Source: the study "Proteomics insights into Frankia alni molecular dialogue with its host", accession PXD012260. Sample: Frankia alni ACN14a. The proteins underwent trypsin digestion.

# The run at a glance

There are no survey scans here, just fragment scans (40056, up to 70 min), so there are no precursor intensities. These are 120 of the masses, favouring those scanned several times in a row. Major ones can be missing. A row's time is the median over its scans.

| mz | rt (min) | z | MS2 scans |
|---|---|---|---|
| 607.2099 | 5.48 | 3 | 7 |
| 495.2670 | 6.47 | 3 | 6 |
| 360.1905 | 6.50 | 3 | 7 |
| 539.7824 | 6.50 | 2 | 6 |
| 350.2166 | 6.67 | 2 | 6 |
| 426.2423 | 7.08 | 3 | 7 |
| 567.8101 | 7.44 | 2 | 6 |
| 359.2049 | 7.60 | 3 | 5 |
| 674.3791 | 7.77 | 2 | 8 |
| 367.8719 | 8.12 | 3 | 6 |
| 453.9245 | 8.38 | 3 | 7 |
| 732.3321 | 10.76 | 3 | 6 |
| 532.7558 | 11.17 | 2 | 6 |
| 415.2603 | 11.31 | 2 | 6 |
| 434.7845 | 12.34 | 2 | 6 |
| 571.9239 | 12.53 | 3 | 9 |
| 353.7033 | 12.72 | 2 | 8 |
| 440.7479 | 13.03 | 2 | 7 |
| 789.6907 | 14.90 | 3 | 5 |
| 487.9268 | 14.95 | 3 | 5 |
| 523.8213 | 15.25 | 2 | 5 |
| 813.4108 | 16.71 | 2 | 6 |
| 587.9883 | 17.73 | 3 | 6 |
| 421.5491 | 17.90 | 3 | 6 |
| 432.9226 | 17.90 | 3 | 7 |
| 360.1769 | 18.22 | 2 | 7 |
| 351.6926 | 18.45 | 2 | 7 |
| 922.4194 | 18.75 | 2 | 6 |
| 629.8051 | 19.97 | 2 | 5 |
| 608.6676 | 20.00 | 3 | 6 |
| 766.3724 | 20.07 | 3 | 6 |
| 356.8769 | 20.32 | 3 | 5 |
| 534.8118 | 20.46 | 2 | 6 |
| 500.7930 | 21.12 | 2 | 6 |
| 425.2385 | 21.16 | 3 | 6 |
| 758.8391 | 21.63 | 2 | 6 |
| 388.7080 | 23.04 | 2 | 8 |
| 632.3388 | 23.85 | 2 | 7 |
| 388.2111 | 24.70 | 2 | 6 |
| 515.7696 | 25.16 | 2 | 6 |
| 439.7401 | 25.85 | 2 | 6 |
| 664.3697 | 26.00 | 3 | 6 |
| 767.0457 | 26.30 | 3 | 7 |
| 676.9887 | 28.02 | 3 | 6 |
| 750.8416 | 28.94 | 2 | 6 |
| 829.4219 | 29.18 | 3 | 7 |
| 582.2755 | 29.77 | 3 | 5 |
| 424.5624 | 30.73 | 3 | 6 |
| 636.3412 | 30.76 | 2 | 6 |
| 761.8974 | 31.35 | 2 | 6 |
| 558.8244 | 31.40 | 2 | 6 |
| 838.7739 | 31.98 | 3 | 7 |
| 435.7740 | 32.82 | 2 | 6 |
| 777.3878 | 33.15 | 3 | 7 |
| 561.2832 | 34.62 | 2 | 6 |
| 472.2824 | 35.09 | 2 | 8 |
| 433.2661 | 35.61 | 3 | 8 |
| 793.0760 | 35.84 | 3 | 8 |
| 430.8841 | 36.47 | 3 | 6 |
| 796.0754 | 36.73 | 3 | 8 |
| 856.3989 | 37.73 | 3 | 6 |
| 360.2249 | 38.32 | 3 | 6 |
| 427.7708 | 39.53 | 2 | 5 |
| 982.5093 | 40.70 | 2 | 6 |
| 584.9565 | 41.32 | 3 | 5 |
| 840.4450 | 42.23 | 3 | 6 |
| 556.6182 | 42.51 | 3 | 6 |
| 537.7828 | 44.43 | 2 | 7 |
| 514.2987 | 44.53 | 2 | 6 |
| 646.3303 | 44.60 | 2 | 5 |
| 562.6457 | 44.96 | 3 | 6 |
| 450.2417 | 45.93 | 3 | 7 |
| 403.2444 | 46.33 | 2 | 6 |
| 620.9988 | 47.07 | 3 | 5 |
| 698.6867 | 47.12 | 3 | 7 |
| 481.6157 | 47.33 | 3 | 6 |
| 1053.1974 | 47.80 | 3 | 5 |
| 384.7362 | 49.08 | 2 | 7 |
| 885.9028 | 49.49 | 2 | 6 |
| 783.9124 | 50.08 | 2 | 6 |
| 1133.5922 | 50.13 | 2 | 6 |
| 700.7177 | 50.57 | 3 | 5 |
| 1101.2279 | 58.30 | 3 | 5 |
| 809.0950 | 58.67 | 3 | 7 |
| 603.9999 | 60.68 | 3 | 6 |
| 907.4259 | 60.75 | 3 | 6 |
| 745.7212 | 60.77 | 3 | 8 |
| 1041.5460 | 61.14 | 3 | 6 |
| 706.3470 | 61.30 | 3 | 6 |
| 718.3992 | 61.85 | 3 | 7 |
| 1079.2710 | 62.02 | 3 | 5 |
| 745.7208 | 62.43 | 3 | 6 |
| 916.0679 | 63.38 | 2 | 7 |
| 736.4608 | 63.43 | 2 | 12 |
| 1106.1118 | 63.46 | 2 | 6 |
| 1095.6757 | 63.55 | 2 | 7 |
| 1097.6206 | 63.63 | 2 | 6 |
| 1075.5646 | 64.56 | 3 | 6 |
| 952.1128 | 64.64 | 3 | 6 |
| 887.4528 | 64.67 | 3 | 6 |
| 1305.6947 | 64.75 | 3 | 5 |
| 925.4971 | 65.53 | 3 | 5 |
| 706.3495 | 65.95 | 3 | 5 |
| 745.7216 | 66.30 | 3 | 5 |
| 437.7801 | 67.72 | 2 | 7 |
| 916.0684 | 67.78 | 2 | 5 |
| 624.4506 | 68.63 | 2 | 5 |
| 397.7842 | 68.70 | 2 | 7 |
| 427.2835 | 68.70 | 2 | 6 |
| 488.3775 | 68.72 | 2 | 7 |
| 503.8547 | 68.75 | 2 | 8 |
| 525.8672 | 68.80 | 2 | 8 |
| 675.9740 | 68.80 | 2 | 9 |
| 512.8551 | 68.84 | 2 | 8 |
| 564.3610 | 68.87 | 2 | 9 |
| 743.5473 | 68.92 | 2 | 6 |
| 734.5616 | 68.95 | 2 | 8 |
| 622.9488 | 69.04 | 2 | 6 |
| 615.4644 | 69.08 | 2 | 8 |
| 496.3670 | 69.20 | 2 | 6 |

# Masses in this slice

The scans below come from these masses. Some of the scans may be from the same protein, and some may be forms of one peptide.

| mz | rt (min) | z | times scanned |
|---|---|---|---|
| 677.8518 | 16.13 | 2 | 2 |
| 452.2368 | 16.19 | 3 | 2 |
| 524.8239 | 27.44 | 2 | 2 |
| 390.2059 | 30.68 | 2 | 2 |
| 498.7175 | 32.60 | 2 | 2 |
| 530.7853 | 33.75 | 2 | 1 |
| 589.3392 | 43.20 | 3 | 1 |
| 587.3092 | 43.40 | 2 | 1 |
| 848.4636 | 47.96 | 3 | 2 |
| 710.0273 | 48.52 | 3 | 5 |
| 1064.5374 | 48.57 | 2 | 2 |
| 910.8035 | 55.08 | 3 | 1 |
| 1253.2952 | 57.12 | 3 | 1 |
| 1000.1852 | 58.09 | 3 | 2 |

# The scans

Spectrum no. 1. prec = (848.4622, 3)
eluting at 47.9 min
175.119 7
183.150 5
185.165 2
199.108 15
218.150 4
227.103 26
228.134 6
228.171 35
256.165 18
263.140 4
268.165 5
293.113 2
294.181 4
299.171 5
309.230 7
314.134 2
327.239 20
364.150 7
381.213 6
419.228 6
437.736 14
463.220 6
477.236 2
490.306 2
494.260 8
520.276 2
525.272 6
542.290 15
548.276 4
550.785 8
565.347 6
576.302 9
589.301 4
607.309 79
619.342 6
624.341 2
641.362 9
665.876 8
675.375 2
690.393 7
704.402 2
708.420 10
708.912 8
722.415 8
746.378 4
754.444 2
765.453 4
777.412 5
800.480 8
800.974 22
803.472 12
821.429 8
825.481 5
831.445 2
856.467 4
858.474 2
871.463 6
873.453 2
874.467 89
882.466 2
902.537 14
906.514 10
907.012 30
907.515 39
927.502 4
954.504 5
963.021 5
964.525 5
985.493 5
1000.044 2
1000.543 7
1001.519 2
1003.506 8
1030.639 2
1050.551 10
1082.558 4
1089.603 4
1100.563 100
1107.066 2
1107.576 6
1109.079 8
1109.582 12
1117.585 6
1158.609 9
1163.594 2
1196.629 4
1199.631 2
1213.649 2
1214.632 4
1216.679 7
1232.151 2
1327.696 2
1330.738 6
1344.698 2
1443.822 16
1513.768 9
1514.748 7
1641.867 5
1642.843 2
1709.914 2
Assigned peaks: 294.181 y2 +FK; 381.213 y3 +S; 607.309 y5 +PE; 777.412 y7 +GI; 874.467 y8 +P; 437.736 y8^2; 1003.506 y9 +E; 1100.563 y10 +P; 550.785 y10^2; 1213.649 y11 +I; 1327.696 y12 +N; 1513.768 y14 +GE; 1641.867 y15 +K; 821.429 y15^2; 927.502 y17^2 +IV; 963.021 y18^2 +A; 1109.079 y20^2 +YE; 1158.609 y21^2 +V; 228.171 b2 +VK; 327.239 b3 +V; 490.306 b4 +Y; 619.342 b5 +E; 690.393 b6 +A; 803.472 b7 +I; 902.537 b8 +V; 1030.639 b9 +K; 1216.679 b11 +GE; 1330.738 b12 +N; 665.876 b12^2; 1443.822 b13 +I; 722.415 b13^2; 589.301 y5-H2O; 856.467 y8-H2O; 985.493 y9-H2O; 1082.558 y10-H2O; 1196.629 y11-NH3; 954.504 y18-NH3^2; 309.230 b3-H2O; 199.108 int(PE-CO); 227.103 int(PE); 228.134 int(NI); 263.140 int(VY); 268.165 int(PGI); 293.113 int(YE); 314.134 int(PES); 364.150 int(YEA); 463.220 int(VYEA); 477.236 int(YEAI); 494.260 int(PEPGI); 520.276 int(KVYE); 1109.582 y20^2 isotope
Putative peptide: VKVYEAIVKGENIPEPGIPESFK
Probability correct: 0.99
Source protein: DNA-directed RNA polymerase subunit beta (rpoB, Q0RRT0)

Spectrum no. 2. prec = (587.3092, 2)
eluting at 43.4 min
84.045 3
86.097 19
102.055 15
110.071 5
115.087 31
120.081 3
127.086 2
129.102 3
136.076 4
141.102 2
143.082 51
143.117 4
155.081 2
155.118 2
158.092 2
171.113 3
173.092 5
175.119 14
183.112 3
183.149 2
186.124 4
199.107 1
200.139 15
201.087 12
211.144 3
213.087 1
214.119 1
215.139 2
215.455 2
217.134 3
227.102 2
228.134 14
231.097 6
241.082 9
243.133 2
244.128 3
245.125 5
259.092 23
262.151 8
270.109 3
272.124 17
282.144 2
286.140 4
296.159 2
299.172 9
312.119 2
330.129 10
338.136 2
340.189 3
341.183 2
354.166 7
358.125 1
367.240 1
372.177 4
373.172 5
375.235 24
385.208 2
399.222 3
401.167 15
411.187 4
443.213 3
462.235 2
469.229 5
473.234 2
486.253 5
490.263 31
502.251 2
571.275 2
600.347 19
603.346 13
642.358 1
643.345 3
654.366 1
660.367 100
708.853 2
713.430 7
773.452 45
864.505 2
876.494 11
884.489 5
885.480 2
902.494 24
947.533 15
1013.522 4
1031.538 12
Assigned peaks: 175.119 y1 +R; 262.151 y2 +S; 375.235 y3 +L; 490.263 y4 +D; 603.346 y5 +I; 660.367 y6 +G; 773.452 y7 +L; 902.494 y8 +E; 1031.538 y9 +E; 143.082 b2 +AA; 272.124 b3 +E; 401.167 b4 +E; 571.275 b6 +LG; 158.092 y1-NH3; 245.125 y2-NH3; 473.234 y4-NH3; 642.358 y6-H2O; 643.345 y6-NH3; 884.489 y8-H2O; 1013.522 y9-H2O; 115.087 a2; 244.128 a3; 373.172 a4; 143.117 int(LG-CO); 171.113 int(LG); 173.092 int(AE-CO); 201.087 int(AE); 215.139 int(EL-CO); 231.097 int(EE-CO); 241.082 int(EE-H2O); 243.133 int(EL); 259.092 int(EE); 286.140 int(GID); 312.119 int(AEE-H2O); 330.129 int(AEE); 354.166 int(EEL-H2O); 372.177 int(EEL); 399.222 int(LGID); 443.213 int(AEEL); 84.045 immonium E-H2O; 86.097 immonium L/I; 102.055 immonium E
Putative peptide: AAEELGIDLSR
Probability correct: 0.99
Source protein: DNA-directed RNA polymerase subunit beta (rpoB, Q0RRT0)
Probably mixed in: NLAYLPAGVTR (2+), giving 228.134 b2; 299.172 b3; 462.235 b4; 600.347 y6; 713.430 y7; 876.494 y8; 947.533 y9

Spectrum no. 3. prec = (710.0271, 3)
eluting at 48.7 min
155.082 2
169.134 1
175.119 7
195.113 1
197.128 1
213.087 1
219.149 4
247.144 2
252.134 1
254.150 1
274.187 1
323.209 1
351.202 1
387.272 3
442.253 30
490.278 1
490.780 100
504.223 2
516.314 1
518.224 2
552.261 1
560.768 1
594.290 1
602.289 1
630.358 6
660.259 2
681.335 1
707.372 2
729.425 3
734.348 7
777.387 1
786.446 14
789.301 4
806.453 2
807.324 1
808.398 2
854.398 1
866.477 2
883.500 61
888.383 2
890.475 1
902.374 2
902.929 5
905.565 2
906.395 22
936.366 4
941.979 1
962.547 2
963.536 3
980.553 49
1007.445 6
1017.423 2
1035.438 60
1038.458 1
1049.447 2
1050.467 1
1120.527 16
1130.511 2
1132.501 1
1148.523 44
Assigned peaks: 175.119 y1 +R; 274.187 y2 +V; 387.272 y3 +L; 516.314 y4 +E; 630.358 y5 +N; 729.425 y6 +V; 786.446 y7 +G; 883.500 y8 +P; 442.253 y8^2; 980.553 y9 +P; 490.780 y9^2; 247.144 b2 +VF; 490.278 b4 +SR; 734.348 b6 +ED; 906.395 b8 +GD; 1035.438 b9 +E; 518.224 b9^2; 1148.523 b10 +L; 866.477 y8-NH3; 962.547 y9-H2O; 602.289 b5-NH3; 888.383 b8-H2O; 1017.423 b9-H2O; 1130.511 b10-H2O; 219.149 a2; 1007.445 a9; 1120.527 a10; 155.082 int(PG); 195.113 int(PP); 252.134 int(PPG); 254.150 int(PGV); 351.202 int(PPGV); 594.290 int(PPGVNE)
Putative peptide: VFSREDGDELPPGVNELVR
Probability correct: 0.99
Source protein: DNA-directed RNA polymerase subunit beta (rpoB, Q0RRT0)

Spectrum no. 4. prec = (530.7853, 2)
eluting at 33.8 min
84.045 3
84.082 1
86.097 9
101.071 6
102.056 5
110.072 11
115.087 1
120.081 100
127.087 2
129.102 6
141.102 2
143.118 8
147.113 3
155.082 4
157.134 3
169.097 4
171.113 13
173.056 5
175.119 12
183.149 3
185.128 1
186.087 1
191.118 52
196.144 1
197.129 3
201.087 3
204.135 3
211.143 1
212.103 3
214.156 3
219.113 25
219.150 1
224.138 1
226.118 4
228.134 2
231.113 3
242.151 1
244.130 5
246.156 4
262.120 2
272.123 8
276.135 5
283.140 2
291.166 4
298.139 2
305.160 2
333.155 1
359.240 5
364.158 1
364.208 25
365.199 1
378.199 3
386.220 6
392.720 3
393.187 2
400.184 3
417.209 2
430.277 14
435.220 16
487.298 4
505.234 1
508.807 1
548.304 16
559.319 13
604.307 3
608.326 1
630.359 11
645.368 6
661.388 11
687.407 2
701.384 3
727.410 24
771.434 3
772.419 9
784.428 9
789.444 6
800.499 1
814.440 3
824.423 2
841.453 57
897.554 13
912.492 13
Assigned peaks: 147.113 y1 +K; 204.135 y2 +G; 291.166 y3 +S; 378.199 y4 +S; 435.220 y5 +G; 548.304 y6 +I; 661.388 y7 +L; 789.444 y8 +Q; 173.056 b2 +DG; 272.123 b3 +V; 400.184 b4 +Q; 129.102 y1-H2O; 417.209 y5-H2O; 771.434 y8-H2O; 772.419 y8-NH3; 386.220 y8-H2O^2; 244.130 a3; 84.045 immonium Q-NH3; 84.082 immonium K-NH3; 86.097 immonium L/I; 101.071 immonium Q
Putative peptide: DGVQLIGSSGK
Probability correct: 0.99
Source protein: DNA-directed RNA polymerase subunit beta (rpoB, Q0RRT0)
Probably mixed in: FAGGPAEALAR (2+), giving 175.119 y1; 219.113 b2; 246.156 y2; 276.135 b3; 333.155 b4; 359.240 y3; 430.277 y4; 559.319 y5; 630.359 y6; 727.410 y7; 784.428 y8; 841.453 y9; 912.492 y10

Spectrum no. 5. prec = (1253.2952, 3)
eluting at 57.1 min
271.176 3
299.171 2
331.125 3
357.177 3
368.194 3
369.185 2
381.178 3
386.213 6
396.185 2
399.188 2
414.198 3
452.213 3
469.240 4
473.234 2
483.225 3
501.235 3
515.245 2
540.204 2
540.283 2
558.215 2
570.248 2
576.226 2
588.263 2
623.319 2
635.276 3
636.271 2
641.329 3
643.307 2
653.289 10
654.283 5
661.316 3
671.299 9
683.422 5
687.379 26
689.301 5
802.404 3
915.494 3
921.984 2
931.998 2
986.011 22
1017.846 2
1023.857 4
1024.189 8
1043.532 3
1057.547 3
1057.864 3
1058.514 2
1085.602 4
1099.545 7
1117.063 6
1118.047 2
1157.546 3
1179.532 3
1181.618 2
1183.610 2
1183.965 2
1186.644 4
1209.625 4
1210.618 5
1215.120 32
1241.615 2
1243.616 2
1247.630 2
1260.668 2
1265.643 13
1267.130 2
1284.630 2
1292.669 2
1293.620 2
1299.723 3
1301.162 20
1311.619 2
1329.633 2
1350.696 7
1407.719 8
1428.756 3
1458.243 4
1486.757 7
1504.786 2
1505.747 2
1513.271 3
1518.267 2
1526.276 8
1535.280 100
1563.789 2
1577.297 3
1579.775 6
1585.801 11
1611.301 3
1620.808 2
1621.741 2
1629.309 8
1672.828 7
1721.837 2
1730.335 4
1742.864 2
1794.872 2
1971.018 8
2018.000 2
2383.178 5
Assigned peaks: 386.213 y3 +PNR; 687.379 y6 +STL; 802.404 y7 +D; 915.494 y8 +L; 1085.602 y10 +GL; 1186.644 y11 +T; 1299.723 y12 +I; 1428.756 y13 +E; 921.984 y16^2 +REE; 1971.018 y18 +GA; 986.011 y18^2; 1043.532 y19^2 +D; 1117.063 y20^2 +F; 1215.120 y22^2 +PV; 1265.643 y23^2 +T; 1301.162 y24^2 +A; 1350.696 y25^2 +V; 1407.719 y26^2 +N; 1458.243 y27^2 +T; 1486.757 y28^2 +G; 1535.280 y29^2 +P; 1585.801 y30^2 +T; 1629.309 y31^2 +S; 1730.335 y33^2 +DS; 299.171 b4; 414.198 b5 +D; 501.235 b6 +S; 588.263 b7 +S; 689.301 b8 +T; 1157.546 b13; 1329.633 b15 +AT; 1672.828 b18 +PVF; 1579.775 b32^2; 369.185 y3-NH3; 1292.669 y24-NH3^2; 1526.276 y29-H2O^2; 1577.297 y30-NH3^2; 1620.808 y31-NH3^2; 1721.837 y33-NH3^2; 396.185 b5-H2O; 483.225 b6-H2O; 570.248 b7-H2O; 671.299 b8-H2O; 1311.619 b15-H2O; 271.176 a4; 473.234 a6; 661.316 a8; 1247.630 precursor-NH3^3; 331.125 int(GADS); 357.177 int(IGAD); 469.240 int(PGTNV)
Putative peptide: GIGADSSTPGTNVATPVFDGAREEEITGLLDSTLPNR
Probability correct: 0.99
Source protein: DNA-directed RNA polymerase subunit beta (rpoB, Q0RRT0)

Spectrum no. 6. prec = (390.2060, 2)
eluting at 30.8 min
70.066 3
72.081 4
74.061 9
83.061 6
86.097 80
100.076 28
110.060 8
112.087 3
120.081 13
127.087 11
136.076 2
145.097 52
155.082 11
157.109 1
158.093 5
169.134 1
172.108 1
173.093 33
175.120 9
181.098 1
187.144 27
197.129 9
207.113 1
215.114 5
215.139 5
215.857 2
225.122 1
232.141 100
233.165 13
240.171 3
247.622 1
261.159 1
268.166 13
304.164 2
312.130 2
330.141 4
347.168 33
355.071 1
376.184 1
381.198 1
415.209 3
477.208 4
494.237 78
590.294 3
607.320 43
Assigned peaks: 175.120 y1 +R; 232.141 y2 +G; 347.168 y3 +D; 494.237 y4 +F; 247.622 y4^2; 607.320 y5 +L; 304.164 y5^2; 173.093 b2 +AT; 157.109 y1-H2O; 158.093 y1-NH3; 215.114 y2-NH3; 330.141 y3-NH3; 477.208 y4-NH3; 590.294 y5-NH3; 155.082 b2-H2O; 268.166 b3-H2O; 145.097 a2; 381.198 precursor-H2O^2; 187.144 int(TL-CO); 197.129 int(TL-H2O); 215.139 int(TL); 233.165 int(LF-CO); 261.159 int(LF); 376.184 int(LFD); 74.061 immonium T; 86.097 immonium L/I; 112.087 immonium R-NH3; 120.081 immonium F
Putative peptide: ATLFDGR
Probability correct: 0.99
Source protein: DNA-directed RNA polymerase subunit beta (rpoB, Q0RRT0)

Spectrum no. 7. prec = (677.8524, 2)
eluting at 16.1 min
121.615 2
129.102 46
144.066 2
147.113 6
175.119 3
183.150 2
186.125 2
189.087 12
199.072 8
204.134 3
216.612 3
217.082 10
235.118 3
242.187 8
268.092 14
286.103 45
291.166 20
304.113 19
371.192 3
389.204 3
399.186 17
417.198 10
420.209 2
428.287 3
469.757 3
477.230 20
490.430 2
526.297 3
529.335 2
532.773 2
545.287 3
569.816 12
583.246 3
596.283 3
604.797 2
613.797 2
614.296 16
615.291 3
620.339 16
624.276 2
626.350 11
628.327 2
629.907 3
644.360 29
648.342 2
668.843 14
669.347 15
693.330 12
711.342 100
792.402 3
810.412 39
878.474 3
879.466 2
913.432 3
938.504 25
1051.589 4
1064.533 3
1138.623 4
Assigned peaks: 147.113 y1 +K; 204.134 y2 +G; 291.166 y3 +S; 420.209 y4 +E; 477.230 y5 +G; 614.296 y6 +H; 711.342 y7 +P; 810.412 y8 +V; 938.504 y9 +K; 469.757 y9^2; 1051.589 y10 +L; 526.297 y10^2; 1138.623 y11 +S; 569.816 y11^2; 620.339 y12^2 +T; 217.082 b2 +DT; 304.113 b3 +S; 417.198 b4 +L; 545.287 b5 +K; 644.360 b6 +V; 878.474 b8 +PH; 1064.533 b10 +GE; 532.773 b10^2; 604.797 b12^2 +SG; 129.102 y1-H2O; 186.125 y2-H2O; 596.283 y6-H2O; 693.330 y7-H2O; 792.402 y8-H2O; 199.072 b2-H2O; 286.103 b3-H2O; 399.186 b4-H2O; 626.350 b6-H2O; 189.087 a2; 389.204 a4; 668.843 precursor-H2O^2; 235.118 int(PH); 242.187 int(LK); 428.287 int(SLKV); 669.347 precursor-H2O^2 isotope
Putative peptide: DTSLKVPHGESGK
Probability correct: 0.99
Source protein: DNA-directed RNA polymerase subunit beta (rpoB, Q0RRT0)

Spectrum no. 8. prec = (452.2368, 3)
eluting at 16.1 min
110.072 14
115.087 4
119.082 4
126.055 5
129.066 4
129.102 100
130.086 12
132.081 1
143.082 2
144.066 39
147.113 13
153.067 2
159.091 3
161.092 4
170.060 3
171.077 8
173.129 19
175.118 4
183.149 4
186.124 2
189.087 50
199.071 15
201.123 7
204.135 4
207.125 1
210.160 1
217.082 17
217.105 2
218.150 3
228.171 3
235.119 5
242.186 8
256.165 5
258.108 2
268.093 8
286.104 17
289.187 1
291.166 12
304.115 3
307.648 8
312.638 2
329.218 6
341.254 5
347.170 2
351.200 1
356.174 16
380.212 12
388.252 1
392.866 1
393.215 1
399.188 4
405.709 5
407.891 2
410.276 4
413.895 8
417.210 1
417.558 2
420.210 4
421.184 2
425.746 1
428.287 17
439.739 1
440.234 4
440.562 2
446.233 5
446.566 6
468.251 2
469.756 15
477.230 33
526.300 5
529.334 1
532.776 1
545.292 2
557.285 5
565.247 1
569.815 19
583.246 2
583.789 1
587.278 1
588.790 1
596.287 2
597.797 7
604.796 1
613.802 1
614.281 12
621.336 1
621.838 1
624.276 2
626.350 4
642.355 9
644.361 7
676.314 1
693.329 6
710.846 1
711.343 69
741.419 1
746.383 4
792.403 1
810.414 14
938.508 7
Same neutral mass as scan 7, at another charge and at about the same time. Shared peaks include scan 7's y4, y5, y7, y8, y9, y9^2, y10^2 and y11^2.
Assigned peaks: 147.113 y1 +K; 204.135 y2 +G; 291.166 y3 +S; 420.210 y4 +E; 477.230 y5 +G; 614.281 y6 +H; 307.648 y6^2; 711.343 y7 +P; 356.174 y7^2; 810.414 y8 +V; 405.709 y8^2; 938.508 y9 +K; 469.756 y9^2; 526.300 y10^2 +L; 351.200 y10^3; 569.815 y11^2 +S; 380.212 y11^3; 413.895 y12^3 +T; 217.082 b2 +DT; 304.115 b3 +S; 545.292 b5 +LK; 644.361 b6 +V; 741.419 b7 +P; 439.739 b8^2 +H; 468.251 b9^2 +G; 532.776 b10^2 +E; 604.796 b12^2 +SG; 129.102 y1-H2O; 130.086 y1-NH3; 186.124 y2-H2O; 596.287 y6-H2O; 693.329 y7-H2O; 347.170 y7-H2O^2; 792.403 y8-H2O; 199.071 b2-H2O; 286.104 b3-H2O; 399.188 b4-H2O; 626.350 b6-H2O; 189.087 a2; 446.233 precursor-H2O^3; 446.566 precursor-NH3^3; 173.129 int(SL-CO); 201.123 int(SL); 207.125 int(PH-CO); 228.171 int(KV); 235.119 int(PH); 242.186 int(LK); 329.218 int(SLK); 341.254 int(LKV); 421.184 int(PHGE); 428.287 int(SLKV); 110.072 immonium H
Putative peptide: DTSLKVPHGESGK
Probability correct: 0.99
Source protein: DNA-directed RNA polymerase subunit beta (rpoB, Q0RRT0)

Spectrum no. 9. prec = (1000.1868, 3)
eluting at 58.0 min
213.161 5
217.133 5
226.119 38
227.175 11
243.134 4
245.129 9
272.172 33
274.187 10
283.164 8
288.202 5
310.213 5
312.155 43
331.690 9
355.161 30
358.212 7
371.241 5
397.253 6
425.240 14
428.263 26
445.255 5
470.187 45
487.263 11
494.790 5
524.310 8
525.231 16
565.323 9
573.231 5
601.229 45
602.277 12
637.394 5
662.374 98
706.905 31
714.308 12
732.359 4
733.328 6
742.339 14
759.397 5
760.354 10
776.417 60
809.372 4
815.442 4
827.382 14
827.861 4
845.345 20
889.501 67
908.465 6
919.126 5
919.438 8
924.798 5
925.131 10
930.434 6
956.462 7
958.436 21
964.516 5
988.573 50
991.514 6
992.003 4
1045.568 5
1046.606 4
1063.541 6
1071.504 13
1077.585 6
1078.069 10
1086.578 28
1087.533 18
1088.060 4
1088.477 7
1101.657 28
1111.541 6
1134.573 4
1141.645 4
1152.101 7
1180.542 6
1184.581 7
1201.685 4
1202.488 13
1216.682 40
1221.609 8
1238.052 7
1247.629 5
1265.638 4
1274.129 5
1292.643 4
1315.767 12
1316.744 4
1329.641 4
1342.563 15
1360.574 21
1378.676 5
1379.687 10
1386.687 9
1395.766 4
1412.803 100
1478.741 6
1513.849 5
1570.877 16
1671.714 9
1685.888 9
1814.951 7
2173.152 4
Assigned peaks: 272.172 y2 +PR; 371.241 y3 +V; 428.263 y4 +G; 565.323 y5 +H; 283.164 y5^2; 662.374 y6 +P; 331.690 y6^2; 776.417 y7 +N; 889.501 y8 +L; 445.255 y8^2; 988.573 y9 +V; 494.790 y9^2; 1101.657 y10 +I; 1216.682 y11 +D; 1412.803 y13 +PV; 706.905 y13^2; 1513.849 y14 +T; 1570.877 y15 +G; 1685.888 y16 +D; 1814.951 y17 +E; 964.516 y18^2 +L; 1086.578 y20^2 +PF; 1152.101 y21^2 +M; 1274.129 y23^2 +ED; 1386.687 y25^2 +PQ; 924.798 y25^3; 227.175 b2 +IL; 759.397 y7-NH3; 1395.766 y13-NH3; 1077.585 y20-H2O^2; 1078.069 y20-NH3^2; 1329.641 y24-NH3^2; 213.161 int(IV); 217.133 int(PF-CO); 226.119 int(PQ); 243.134 int(LE); 245.129 int(PF); 312.155 int(PVD); 355.161 int(PQE); 358.212 int(PFL); 425.240 int(PVDI); 470.187 int(PQED); 524.310 int(PVDIV); 601.229 int(PQEDM); 637.394 int(PVDIVL); 925.131 y25^3 isotope
Putative peptide: ILPQEDMPFLEDGTPVDIVLNPHGVPR
Probability correct: 0.99
Source protein: DNA-directed RNA polymerase subunit beta (rpoB, Q0RRT0)

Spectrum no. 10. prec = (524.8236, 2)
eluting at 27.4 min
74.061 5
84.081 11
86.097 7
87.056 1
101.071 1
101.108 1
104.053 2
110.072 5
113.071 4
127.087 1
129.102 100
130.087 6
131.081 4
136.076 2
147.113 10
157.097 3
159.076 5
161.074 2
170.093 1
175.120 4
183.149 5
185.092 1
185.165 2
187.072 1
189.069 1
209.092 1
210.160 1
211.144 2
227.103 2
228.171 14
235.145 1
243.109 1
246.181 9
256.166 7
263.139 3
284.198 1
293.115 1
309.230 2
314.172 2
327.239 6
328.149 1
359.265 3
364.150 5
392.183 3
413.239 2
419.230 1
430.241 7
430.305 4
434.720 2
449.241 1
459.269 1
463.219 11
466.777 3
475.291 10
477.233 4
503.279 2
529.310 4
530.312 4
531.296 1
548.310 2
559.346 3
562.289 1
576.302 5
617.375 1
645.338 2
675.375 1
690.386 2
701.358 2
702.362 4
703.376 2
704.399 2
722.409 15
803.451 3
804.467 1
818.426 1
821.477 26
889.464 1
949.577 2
Against scan 1, this peptide measures about 1494.73 Da lighter. Recurring here: scan 1's b2, b3 and b6.
Assigned peaks: 147.113 y1 +K; 246.181 y2 +V; 359.265 y3 +I; 430.305 y4 +A; 559.346 y5 +E; 722.409 y6 +Y; 821.477 y7 +V; 949.577 y8 +K; 475.291 y8^2; 228.171 b2 +VK; 327.239 b3 +V; 690.386 b6 +YEA; 129.102 y1-H2O; 130.087 y1-NH3; 704.399 y6-H2O; 466.777 y8-NH3^2; 210.160 b2-H2O; 211.144 b2-NH3; 309.230 b3-H2O; 284.198 int(AIV); 314.172 int(EAI); 364.150 int(YEA); 392.183 int(VYE); 413.239 int(EAIV); 463.219 int(VYEA); 477.233 int(YEAI); 84.081 immonium K-NH3; 86.097 immonium L/I; 101.108 immonium K; 136.076 immonium Y
Putative peptide: VKVYEAIVK
Probability correct: 0.99
Source protein: DNA-directed RNA polymerase subunit beta (rpoB, Q0RRT0)

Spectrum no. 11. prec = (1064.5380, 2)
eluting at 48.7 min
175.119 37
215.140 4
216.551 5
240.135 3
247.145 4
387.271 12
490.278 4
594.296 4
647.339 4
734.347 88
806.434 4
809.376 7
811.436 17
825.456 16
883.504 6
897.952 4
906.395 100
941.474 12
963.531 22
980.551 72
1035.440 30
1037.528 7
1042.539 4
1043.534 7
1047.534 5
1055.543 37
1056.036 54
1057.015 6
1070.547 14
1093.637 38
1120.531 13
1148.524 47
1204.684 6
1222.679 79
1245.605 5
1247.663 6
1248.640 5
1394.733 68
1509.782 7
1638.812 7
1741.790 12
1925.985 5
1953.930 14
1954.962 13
Same neutral mass as scan 3, at another charge and at about the same time. Recurring here: that scan's b6, b8, b9, b10, y1, y3, y8 and y9.
Assigned peaks: 175.119 y1 +R; 387.271 y3 +LV; 883.504 y8; 980.551 y9 +P; 1093.637 y10 +L; 1222.679 y11 +E; 1394.733 y13 +GD; 1638.812 y15 +ED; 897.952 y16^2 +R; 941.474 y17^2 +S; 247.145 b2 +VF; 490.278 b4 +SR; 734.347 b6 +ED; 906.395 b8 +GD; 1035.440 b9 +E; 1148.524 b10 +L; 1741.790 b16; 963.531 y9-NH3; 1204.684 y11-H2O; 1120.531 a10; 1055.543 precursor-H2O^2; 1056.036 precursor-NH3^2
Putative peptide: VFSREDGDELPPGVNELVR
Probability correct: 0.99
Source protein: DNA-directed RNA polymerase subunit beta (rpoB, Q0RRT0)

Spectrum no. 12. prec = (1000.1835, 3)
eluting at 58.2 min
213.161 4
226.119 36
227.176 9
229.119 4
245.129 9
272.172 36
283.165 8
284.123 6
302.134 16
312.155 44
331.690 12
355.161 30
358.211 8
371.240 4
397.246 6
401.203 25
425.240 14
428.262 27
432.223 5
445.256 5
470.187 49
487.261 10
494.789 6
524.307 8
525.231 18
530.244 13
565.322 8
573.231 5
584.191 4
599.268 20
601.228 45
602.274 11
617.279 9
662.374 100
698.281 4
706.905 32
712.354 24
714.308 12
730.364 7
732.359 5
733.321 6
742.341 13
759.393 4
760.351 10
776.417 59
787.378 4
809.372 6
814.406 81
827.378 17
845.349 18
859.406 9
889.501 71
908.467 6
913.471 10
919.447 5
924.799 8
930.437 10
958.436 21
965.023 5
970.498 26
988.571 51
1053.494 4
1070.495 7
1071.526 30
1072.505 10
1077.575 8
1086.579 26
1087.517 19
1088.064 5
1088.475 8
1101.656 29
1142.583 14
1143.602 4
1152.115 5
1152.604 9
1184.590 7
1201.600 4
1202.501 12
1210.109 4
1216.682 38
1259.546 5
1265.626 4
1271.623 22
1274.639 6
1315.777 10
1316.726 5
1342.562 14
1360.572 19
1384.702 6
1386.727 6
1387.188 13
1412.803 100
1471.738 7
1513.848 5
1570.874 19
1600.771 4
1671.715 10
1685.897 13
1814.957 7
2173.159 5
Same precursor as scan 9 and at about the same time. Shared peaks include scan 9's y13, y13^2, y14, y15, y16, y17, y20^2 and y25^3.
Assigned peaks: 272.172 y2 +PR; 371.240 y3 +V; 428.262 y4 +G; 565.322 y5 +H; 283.165 y5^2; 662.374 y6 +P; 331.690 y6^2; 776.417 y7 +N; 889.501 y8 +L; 445.256 y8^2; 988.571 y9 +V; 494.789 y9^2; 1101.656 y10 +I; 1216.682 y11 +D; 1412.803 y13 +PV; 706.905 y13^2; 1513.848 y14 +T; 1570.874 y15 +G; 1685.897 y16 +D; 1814.957 y17 +E; 1086.579 y20^2 +PFL; 924.799 y25^3; 227.176 b2 +IL; 1071.526 b9; 759.393 y7-NH3; 1077.575 y20-H2O^2; 1265.626 y23-NH3^2; 213.161 int(IV); 226.119 int(PQ); 229.119 int(DI); 245.129 int(PF); 312.155 int(PVD); 355.161 int(PQE); 358.211 int(PFL); 425.240 int(PVDI); 470.187 int(PQED); 524.307 int(PVDIV); 601.228 int(PQEDM); 698.281 int(PQEDMP)
Putative peptide: ILPQEDMPFLEDGTPVDIVLNPHGVPR
Probability correct: 0.99
Source protein: DNA-directed RNA polymerase subunit beta (rpoB, Q0RRT0)

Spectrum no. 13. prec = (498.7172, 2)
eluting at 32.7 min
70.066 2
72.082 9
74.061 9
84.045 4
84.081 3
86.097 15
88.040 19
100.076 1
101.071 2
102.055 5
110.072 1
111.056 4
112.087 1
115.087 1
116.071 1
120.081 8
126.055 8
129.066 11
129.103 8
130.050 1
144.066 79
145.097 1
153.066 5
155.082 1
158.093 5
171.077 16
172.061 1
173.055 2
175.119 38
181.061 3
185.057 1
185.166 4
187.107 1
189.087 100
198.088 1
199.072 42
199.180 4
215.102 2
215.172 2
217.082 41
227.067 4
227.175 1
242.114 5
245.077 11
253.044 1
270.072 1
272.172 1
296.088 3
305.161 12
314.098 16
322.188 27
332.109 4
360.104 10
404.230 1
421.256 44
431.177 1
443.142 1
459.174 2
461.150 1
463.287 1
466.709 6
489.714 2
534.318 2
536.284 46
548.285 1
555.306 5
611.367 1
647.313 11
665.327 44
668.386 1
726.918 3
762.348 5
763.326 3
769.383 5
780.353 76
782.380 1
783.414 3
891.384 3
Assigned peaks: 175.119 y1 +R; 322.188 y2 +F; 421.256 y3 +V; 536.284 y4 +D; 665.327 y5 +E; 780.353 y6 +D; 217.082 b2 +DT; 332.109 b3 +D; 461.150 b4 +E; 158.093 y1-NH3; 305.161 y2-NH3; 404.230 y3-NH3; 647.313 y5-H2O; 762.348 y6-H2O; 763.326 y6-NH3; 199.072 b2-H2O; 314.098 b3-H2O; 443.142 b4-H2O; 88.040 a1; 189.087 a2; 489.714 precursor-H2O^2; 187.107 int(DV-CO); 215.102 int(DV); 227.067 int(DE-H2O); 245.077 int(DE); 360.104 int(DED); 459.174 int(DEDV); 72.082 immonium V; 74.061 immonium T; 84.045 immonium E-H2O; 102.055 immonium E; 112.087 immonium R-NH3; 120.081 immonium F
Putative peptide: DTDEDVFR
Probability correct: 0.99
Source protein: DNA-directed RNA polymerase subunit beta (rpoB, Q0RRT0)

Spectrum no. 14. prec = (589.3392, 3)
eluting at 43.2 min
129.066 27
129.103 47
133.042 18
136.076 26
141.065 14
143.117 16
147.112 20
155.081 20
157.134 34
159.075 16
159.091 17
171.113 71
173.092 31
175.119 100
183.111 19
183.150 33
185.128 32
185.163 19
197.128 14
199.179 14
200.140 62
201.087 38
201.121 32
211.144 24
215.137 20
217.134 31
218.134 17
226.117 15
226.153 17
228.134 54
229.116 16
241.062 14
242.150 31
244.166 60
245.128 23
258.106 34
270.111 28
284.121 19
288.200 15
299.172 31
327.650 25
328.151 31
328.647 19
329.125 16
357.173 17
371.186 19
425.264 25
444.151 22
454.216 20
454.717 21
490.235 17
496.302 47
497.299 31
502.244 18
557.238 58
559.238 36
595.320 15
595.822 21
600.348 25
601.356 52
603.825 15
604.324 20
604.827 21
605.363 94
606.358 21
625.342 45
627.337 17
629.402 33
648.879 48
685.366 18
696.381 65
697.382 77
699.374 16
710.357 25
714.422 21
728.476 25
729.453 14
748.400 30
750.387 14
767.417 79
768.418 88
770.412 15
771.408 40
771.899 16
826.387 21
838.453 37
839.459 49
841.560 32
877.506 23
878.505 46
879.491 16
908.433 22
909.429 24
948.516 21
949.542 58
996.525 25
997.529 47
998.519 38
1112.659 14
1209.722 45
Assigned peaks: 147.112 y1 +K; 244.166 y2 +P; 629.402 y6; 728.476 y7 +V; 841.560 y8 +L; 1112.659 y11 +GDV; 1209.722 y12 +P; 605.363 y12^2; 648.879 y13^2 +S; 171.113 b2 +IG; 242.150 b3 +A; 371.186 b4 +E; 826.387 b9; 129.103 y1-H2O; 143.117 a2
Putative peptide: IGAEVSPGDVLVGKVTPK
Probability correct: 0.99
Source protein: DNA-directed RNA polymerase subunit beta (rpoB, Q0RRT0)
Probably mixed in: C[Carbamidomethyl]PADLPLGTAAAEAHLR (3+), giving 175.119 y1; 288.200 y2; 329.125 b3; 425.264 y3; 496.302 y4; 557.238 b5; 625.342 y5; 696.381 y6; 767.417 y7; 838.453 y8; 996.525 y10

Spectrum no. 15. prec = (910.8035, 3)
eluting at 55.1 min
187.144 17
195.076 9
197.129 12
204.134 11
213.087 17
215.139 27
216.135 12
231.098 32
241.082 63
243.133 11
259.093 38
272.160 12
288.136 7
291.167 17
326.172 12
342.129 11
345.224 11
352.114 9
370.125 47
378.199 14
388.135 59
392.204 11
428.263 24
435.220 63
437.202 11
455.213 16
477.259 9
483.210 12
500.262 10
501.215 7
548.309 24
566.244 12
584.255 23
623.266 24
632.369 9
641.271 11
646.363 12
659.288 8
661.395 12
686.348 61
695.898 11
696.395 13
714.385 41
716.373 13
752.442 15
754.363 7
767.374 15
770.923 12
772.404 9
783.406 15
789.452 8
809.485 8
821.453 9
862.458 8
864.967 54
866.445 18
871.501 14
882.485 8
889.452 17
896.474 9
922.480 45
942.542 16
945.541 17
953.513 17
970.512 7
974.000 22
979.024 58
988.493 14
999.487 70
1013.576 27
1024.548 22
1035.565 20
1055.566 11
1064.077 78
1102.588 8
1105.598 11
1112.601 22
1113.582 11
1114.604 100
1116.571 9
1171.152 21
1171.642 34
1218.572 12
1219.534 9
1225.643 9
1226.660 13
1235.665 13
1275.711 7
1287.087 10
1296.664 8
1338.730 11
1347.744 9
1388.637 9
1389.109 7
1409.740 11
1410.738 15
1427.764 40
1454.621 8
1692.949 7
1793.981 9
Assigned peaks: 204.134 y2 +GK; 291.167 y3 +S; 378.199 y4 +S; 435.220 y5 +G; 548.309 y6 +I; 661.395 y7 +L; 789.452 y8 +Q; 945.541 y10 +GV; 1427.764 y14; 714.385 y14^2; 770.923 y15^2 +L; 821.453 y16^2 +T; 864.967 y17^2 +S; 922.480 y18^2 +D; 979.024 y19^2 +L; 1035.565 y20^2 +L; 1064.077 y21^2 +G; 1114.604 y22^2 +T; 1171.152 y23^2 +I; 1235.665 y24^2 +E; 259.093 b2 +EE; 388.135 b3 +E; 501.215 b4 +I; 659.288 b6 +TG; 1409.740 y14-H2O; 1410.738 y14-NH3; 970.512 y19-NH3^2; 1055.566 y21-NH3^2; 1105.598 y22-H2O^2; 1226.660 y24-H2O^2; 241.082 b2-H2O; 370.125 b3-H2O; 483.210 b4-H2O; 584.255 b5-H2O; 754.363 b7-H2O; 231.098 a2; 187.144 int(IT-CO); 197.129 int(IT-H2O); 215.139 int(IT); 243.133 int(EI); 272.160 int(ITG)
Putative peptide: EEEITGLLDSTLPNRDGVQLIGSSGK via the M+2 peak
Probability correct: 0.99
Source protein: DNA-directed RNA polymerase subunit beta (rpoB, Q0RRT0)

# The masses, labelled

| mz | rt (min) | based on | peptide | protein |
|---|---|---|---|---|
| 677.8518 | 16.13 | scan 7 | DTSLKVPHGESGK | rpoB |
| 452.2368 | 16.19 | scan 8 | DTSLKVPHGESGK | rpoB |
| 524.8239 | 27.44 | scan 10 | VKVYEAIVK | rpoB |
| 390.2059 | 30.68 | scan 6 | ATLFDGR | rpoB |
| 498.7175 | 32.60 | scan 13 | DTDEDVFR | rpoB |
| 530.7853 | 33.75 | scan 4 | DGVQLIGSSGK | rpoB |
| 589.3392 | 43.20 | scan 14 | IGAEVSPGDVLVGKVTPK | rpoB |
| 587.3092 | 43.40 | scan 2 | AAEELGIDLSR | rpoB |
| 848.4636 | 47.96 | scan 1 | VKVYEAIVKGENIPEPGIPESFK | rpoB |
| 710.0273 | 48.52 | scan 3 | VFSREDGDELPPGVNELVR | rpoB |
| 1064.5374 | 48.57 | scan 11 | VFSREDGDELPPGVNELVR | rpoB |
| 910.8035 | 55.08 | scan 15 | EEEITGLLDSTLPNRDGVQLIGSSGK via the M+2 peak | rpoB |
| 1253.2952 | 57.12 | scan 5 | GIGADSSTPGTNVATPVFDGAREEEITGLLDSTLPNR | rpoB |
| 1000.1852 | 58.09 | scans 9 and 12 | ILPQEDMPFLEDGTPVDIVLNPHGVPR | rpoB |

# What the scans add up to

- Scans 1, 2, 3, 4, 5, 6, 7, 8, 9, 10, 11, 12, 13, 14 and 15: 12 peptides of DNA-directed RNA polymerase subunit beta (rpoB, Q0RRT0). These scans cover residues 758-775, 800-812, 818-836, 864-890, 925-979, 1065-1087 and 1114-1132 of its 1141 residues.